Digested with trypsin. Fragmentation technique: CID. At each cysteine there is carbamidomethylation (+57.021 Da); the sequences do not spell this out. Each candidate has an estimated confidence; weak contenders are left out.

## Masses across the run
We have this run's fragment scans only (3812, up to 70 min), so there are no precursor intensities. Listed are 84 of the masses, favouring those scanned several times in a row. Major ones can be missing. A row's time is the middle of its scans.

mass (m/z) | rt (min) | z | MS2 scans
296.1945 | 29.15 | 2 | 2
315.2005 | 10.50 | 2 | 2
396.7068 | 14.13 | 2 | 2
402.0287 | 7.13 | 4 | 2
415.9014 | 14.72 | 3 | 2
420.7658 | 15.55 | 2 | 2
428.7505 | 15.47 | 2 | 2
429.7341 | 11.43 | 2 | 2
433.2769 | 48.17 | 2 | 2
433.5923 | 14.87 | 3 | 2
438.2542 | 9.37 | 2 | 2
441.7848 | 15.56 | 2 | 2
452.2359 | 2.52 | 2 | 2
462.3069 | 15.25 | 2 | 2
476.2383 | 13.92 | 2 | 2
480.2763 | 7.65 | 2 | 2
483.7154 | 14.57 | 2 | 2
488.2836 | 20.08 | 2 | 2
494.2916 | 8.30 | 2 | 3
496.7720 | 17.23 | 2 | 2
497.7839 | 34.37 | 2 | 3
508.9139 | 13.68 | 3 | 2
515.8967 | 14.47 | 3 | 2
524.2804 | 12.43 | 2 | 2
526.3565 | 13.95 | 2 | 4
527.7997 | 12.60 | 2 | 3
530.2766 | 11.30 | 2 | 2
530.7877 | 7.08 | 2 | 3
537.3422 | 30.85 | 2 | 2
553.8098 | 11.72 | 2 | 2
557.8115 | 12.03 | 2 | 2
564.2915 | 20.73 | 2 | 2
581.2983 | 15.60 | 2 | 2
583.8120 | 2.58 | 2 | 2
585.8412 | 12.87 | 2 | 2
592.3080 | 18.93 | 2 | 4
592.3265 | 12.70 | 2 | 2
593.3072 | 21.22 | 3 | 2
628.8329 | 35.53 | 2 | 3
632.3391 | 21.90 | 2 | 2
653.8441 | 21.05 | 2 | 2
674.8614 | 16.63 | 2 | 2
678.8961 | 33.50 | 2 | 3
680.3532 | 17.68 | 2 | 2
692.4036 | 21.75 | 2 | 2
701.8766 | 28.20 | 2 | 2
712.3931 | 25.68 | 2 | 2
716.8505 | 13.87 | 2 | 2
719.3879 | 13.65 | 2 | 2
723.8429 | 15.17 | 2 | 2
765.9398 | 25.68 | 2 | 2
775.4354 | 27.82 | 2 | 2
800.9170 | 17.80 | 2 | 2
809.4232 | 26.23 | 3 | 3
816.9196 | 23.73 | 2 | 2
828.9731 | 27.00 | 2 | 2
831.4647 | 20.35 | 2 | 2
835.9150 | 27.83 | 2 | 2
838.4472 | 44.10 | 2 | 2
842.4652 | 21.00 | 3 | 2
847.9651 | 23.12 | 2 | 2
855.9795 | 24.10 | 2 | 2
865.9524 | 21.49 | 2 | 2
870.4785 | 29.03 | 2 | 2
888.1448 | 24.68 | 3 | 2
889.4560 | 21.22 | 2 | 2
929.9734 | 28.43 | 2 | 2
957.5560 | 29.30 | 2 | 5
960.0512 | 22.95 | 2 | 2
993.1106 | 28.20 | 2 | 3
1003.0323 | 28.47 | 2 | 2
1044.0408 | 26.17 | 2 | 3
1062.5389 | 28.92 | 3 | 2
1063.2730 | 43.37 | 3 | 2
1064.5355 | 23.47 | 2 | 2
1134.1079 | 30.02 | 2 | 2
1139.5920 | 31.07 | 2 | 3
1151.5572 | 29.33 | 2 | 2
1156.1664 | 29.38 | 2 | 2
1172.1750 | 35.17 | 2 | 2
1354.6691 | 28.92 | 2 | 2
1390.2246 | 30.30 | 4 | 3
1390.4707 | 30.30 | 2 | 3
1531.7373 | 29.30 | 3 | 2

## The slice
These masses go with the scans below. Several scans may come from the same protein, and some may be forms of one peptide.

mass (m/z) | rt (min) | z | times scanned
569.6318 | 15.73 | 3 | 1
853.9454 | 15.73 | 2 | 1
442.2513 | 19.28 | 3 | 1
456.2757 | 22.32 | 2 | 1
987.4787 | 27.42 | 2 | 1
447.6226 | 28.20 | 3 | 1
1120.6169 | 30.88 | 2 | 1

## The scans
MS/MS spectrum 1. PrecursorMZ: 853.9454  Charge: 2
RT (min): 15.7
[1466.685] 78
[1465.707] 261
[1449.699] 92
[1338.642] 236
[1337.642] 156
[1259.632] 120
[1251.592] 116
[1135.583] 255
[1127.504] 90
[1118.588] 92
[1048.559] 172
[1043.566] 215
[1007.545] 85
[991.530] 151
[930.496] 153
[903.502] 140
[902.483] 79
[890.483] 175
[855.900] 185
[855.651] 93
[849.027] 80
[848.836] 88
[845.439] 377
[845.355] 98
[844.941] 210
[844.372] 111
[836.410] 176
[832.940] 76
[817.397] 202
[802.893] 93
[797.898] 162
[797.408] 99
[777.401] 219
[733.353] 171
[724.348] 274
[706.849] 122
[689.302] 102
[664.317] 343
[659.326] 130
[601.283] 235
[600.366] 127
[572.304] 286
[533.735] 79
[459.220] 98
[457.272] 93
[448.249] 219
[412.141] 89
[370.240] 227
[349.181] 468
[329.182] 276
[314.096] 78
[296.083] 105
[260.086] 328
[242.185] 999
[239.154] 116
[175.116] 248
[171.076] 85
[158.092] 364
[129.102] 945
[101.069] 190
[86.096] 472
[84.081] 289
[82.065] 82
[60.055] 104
Assigned peaks: Imm-K-NH3 at 84.08 | Imm-L/I at 86.10 | Imm-Q at 101.07 | y1-NH3 at 158.09 | y1 at 175.12 | b2 at 242.19 | internal DSG at 260.09 | y3 at 349.18 | b3 at 370.24 | y4 at 448.25 | b4 at 457.27 | b5 at 572.30 | b6 at 659.33 | y6 at 664.32 | y14-H2O++ at 724.35 | y14++ at 733.35 | y7 at 777.40 | y15++ at 797.41 | b8 at 817.40 | parent-H2O++ at 844.94 | parent-NH3++ at 845.44 | y8 at 890.48 | a9 at 902.48 | b9 at 930.50 | y9 at 991.53 | b10 at 1043.57 | y10 at 1048.56 | y11 at 1135.58 | b12 at 1259.63 | y13 at 1337.64 | y13 13C at 1338.64 | y14 at 1465.71
Ranking:
1) LKQSDSGTLITDVSSR - 0.99

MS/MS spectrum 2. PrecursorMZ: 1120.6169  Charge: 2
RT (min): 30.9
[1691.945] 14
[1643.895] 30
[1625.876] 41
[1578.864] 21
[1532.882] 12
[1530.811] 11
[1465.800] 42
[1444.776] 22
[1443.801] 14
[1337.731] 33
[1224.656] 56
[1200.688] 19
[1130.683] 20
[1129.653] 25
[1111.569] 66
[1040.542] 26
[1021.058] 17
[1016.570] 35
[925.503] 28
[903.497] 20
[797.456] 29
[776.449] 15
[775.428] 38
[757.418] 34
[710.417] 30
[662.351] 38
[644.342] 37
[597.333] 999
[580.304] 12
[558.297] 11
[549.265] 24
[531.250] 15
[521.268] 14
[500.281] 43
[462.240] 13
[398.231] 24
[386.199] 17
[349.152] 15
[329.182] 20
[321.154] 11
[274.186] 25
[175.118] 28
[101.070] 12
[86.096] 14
Assigned peaks: Imm-L/I at 86.10 | Imm-Q at 101.07 | y1 at 175.12 | y2 at 274.19 | b3 at 329.18 | b4 at 386.20 | y4 at 500.28 | a5 at 521.27 | b5-H2O at 531.25 | b5 at 549.27 | y5-NH3 at 580.30 | y5 at 597.33 | b6-H2O at 644.34 | b6 at 662.35 | y6 at 710.42 | b7-H2O at 757.42 | b7 at 775.43 | y7 at 797.46 | b8 at 903.50 | y8 at 925.50 | b9 at 1016.57 | y9 at 1040.54 | y10 at 1111.57 | b10 at 1129.65 | b11 at 1200.69 | y11 at 1224.66 | y12 at 1337.73 | b13 at 1443.80 | y13 at 1465.80 | b14 at 1530.81 | y14 at 1578.86 | b15-H2O at 1625.88 | b15 at 1643.90 | y15 at 1691.95
Ranking:
1) TVQGYLIQILADQSLPPEVR - 0.99

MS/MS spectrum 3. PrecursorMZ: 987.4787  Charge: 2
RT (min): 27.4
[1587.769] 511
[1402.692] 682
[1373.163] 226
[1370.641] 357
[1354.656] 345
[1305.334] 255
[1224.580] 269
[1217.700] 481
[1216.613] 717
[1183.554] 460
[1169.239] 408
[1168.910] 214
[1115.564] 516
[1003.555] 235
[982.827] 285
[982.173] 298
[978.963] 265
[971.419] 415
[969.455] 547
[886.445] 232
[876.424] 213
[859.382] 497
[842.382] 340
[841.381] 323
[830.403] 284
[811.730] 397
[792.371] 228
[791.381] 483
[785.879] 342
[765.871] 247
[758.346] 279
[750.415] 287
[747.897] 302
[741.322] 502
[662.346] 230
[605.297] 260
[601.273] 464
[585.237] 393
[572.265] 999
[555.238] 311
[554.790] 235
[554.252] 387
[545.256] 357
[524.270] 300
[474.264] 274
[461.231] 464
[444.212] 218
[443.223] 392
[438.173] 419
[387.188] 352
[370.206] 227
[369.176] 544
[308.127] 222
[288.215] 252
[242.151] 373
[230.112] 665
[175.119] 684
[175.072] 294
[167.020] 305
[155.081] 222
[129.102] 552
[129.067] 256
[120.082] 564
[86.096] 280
Assigned peaks: Imm-L/I at 86.10 | a2 at 175.07 | y1 at 175.12 | internal TQ at 230.11 | internal IAG at 242.15 | b4-H2O at 369.18 | internal IAGQ at 370.21 | b4 at 387.19 | b5 at 444.21 | y4 at 474.26 | b6-H2O at 554.25 | b6-NH3 at 555.24 | b6 at 572.27 | y5 at 605.30 | b7-NH3 at 741.32 | b7 at 758.35 | y12++ at 765.87 | y13-NH3++ at 785.88 | y6 at 791.38 | b8-H2O at 841.38 | b8-NH3 at 842.38 | b8 at 859.38 | y15++ at 886.45 | b9-H2O at 969.46 | parent-NH3++ at 978.96 | y9 at 1115.56 | b11 at 1183.55 | y10 at 1216.61 | y11 at 1402.69 | y13 at 1587.77
Ranking:
1) N(deam)SIAGQWTQPVWMGELR - 0.98

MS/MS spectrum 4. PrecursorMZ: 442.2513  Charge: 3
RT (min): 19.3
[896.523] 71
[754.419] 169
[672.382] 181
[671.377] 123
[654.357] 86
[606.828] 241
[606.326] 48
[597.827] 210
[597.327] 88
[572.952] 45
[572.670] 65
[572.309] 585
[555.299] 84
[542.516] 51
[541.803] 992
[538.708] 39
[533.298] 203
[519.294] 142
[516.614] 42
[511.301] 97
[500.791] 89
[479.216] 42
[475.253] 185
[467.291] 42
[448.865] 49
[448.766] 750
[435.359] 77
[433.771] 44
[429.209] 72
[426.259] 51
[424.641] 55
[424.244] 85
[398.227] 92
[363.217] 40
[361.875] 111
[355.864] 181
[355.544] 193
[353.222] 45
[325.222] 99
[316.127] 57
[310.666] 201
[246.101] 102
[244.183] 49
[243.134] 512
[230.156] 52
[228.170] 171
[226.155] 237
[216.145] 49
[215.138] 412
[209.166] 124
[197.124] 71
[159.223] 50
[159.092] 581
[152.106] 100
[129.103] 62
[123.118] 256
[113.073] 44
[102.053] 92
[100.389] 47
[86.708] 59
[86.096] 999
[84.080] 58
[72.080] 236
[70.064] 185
Assigned peaks: Imm-P at 70.06 | Imm-V at 72.08 | Imm-K-NH3 at 84.08 | Imm-L/I at 86.10 | Imm-E at 102.05 | Imm-W at 159.09 | a2 at 215.14 | internal PK at 226.16 | internal KV at 228.17 | b2 at 243.13 | internal EW at 316.13 | internal PKV at 325.22 | b3 at 429.21 | y8++ at 448.77 | y4 at 475.25 | internal WPKV at 511.30 | y9-NH3++ at 533.30 | y9++ at 541.80 | y5 at 572.31 | y10-H2O++ at 597.33 | y10++ at 606.33 | b5 at 654.36 | y6 at 671.38 | y8 at 896.52
Ranking:
1) LEWPKVPSNVR - 0.99

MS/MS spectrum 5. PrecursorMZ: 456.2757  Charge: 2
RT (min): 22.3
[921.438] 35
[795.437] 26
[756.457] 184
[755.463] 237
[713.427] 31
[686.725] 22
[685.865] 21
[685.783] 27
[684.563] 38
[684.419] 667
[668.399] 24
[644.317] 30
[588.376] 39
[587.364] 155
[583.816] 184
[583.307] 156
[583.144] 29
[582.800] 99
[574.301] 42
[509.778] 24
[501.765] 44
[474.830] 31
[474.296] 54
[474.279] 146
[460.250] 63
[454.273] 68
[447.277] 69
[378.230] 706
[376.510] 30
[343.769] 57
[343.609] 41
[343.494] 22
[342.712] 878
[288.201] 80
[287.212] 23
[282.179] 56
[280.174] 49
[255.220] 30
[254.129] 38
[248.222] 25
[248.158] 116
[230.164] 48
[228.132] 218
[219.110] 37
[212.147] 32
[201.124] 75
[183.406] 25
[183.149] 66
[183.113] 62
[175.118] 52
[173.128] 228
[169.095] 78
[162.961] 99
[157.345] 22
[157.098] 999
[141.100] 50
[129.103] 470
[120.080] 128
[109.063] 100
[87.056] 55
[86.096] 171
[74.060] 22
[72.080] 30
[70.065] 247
Assigned peaks: Imm-P at 70.07 | Imm-V at 72.08 | Imm-L/I at 86.10 | y1 at 175.12 | b3 at 228.13 | y2 at 288.20 | y5++ at 342.71 | y3 at 474.28 | y5 at 684.42
Ranking:
1) AGVLPWLR - 0.60

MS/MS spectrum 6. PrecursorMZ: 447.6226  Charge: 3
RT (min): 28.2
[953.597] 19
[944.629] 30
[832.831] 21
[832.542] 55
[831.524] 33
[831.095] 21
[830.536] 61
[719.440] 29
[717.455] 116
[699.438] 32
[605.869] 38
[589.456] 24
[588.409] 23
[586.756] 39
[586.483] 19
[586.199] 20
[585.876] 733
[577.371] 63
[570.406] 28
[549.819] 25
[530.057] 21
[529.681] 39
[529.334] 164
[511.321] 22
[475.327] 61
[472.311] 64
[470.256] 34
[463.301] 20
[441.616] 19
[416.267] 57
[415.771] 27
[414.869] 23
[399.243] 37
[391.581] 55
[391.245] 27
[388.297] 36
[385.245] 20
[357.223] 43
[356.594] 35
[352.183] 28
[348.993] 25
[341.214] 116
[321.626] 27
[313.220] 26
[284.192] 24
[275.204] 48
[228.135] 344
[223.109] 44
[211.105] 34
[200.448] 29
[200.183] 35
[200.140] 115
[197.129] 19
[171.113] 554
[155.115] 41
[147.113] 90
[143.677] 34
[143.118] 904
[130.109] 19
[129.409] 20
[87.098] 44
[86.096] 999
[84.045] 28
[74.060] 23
Assigned peaks: y1++ at 74.06 | Imm-E-H2O at 84.05 | Imm-L/I at 86.10 | Imm-L/I 13C at 87.10 | a2 at 143.12 | y1 at 147.11 | b2 at 171.11 | internal LN-CO at 200.14 | internal LN at 228.14 | y2 at 275.20 | b3 at 284.19 | y3 at 388.30 | y7++ at 415.77 | parent-H2O+++ at 441.62 | y8-H2O++ at 463.30 | y8++ at 472.31 | y4 at 475.33 | b5 at 511.32 | y9++ at 529.33 | y5-H2O at 570.41 | y10-NH3++ at 577.37 | y10++ at 585.88 | y5 at 588.41 | y6-H2O at 699.44 | y6 at 717.46 | y7 at 830.54
Ranking:
1) GILNILELSLKK - 0.99

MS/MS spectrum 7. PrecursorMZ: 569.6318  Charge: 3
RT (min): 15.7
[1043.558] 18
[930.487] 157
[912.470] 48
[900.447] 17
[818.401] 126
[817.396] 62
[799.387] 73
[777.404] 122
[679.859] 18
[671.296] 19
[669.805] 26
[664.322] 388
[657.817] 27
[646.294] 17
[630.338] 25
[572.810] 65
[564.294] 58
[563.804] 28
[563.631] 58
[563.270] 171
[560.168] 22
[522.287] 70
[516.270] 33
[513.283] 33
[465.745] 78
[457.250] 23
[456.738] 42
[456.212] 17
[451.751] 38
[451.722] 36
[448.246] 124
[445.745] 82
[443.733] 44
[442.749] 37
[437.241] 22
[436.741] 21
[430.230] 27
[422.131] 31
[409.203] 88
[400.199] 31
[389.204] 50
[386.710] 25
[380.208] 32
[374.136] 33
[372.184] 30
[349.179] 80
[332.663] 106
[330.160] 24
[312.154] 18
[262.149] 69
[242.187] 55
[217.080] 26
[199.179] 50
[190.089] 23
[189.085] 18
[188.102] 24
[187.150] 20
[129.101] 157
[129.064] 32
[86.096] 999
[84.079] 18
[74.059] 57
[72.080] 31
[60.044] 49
The same neutral mass as scan 1, at another charge and at about the same time. Shared peaks include scan 1's b2, b8, b9, b10, y3, y4, y6 and y7.
Assigned peaks: Imm-S at 60.04 | Imm-V at 72.08 | Imm-T at 74.06 | Imm-L/I at 86.10 | internal TD-CO at 189.09 | internal TD at 217.08 | b2 at 242.19 | y2 at 262.15 | internal ITD-H2O at 312.15 | internal ITD at 330.16 | y6++ at 332.66 | y3 at 349.18 | y7-H2O++ at 380.21 | y7++ at 389.20 | b8-H2O++ at 400.20 | b8++ at 409.20 | y4-H2O at 430.23 | y8-H2O++ at 436.74 | y8-NH3++ at 437.24 | y8++ at 445.75 | y4 at 448.25 | b9-H2O++ at 456.74 | b9++ at 465.75 | b10-H2O++ at 513.28 | y10-NH3++ at 516.27 | b10++ at 522.29 | y5 at 563.27 | parent-H2O+++ at 563.63 | b11-H2O++ at 563.80 | b11-NH3++ at 564.29 | b11++ at 572.81 | y6 at 664.32 | b13++ at 679.86 | y7 at 777.40 | b8-H2O at 799.39 | b8 at 817.40 | b9-H2O at 912.47 | b9 at 930.49 | b10 at 1043.56
Ranking:
1) LKQSDSGTLITDVSSR - 0.98

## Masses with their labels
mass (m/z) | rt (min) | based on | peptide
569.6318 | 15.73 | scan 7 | LKQSDSGTLITDVSSR
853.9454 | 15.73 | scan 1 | LKQSDSGTLITDVSSR
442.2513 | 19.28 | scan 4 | LEWPKVPSNVR
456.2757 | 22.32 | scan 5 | AGVLPWLR (uncertain)
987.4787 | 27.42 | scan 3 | N(deam)SIAGQWTQPVWMGELR
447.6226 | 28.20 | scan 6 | GILNILELSLKK
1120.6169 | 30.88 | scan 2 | TVQGYLIQILADQSLPPEVR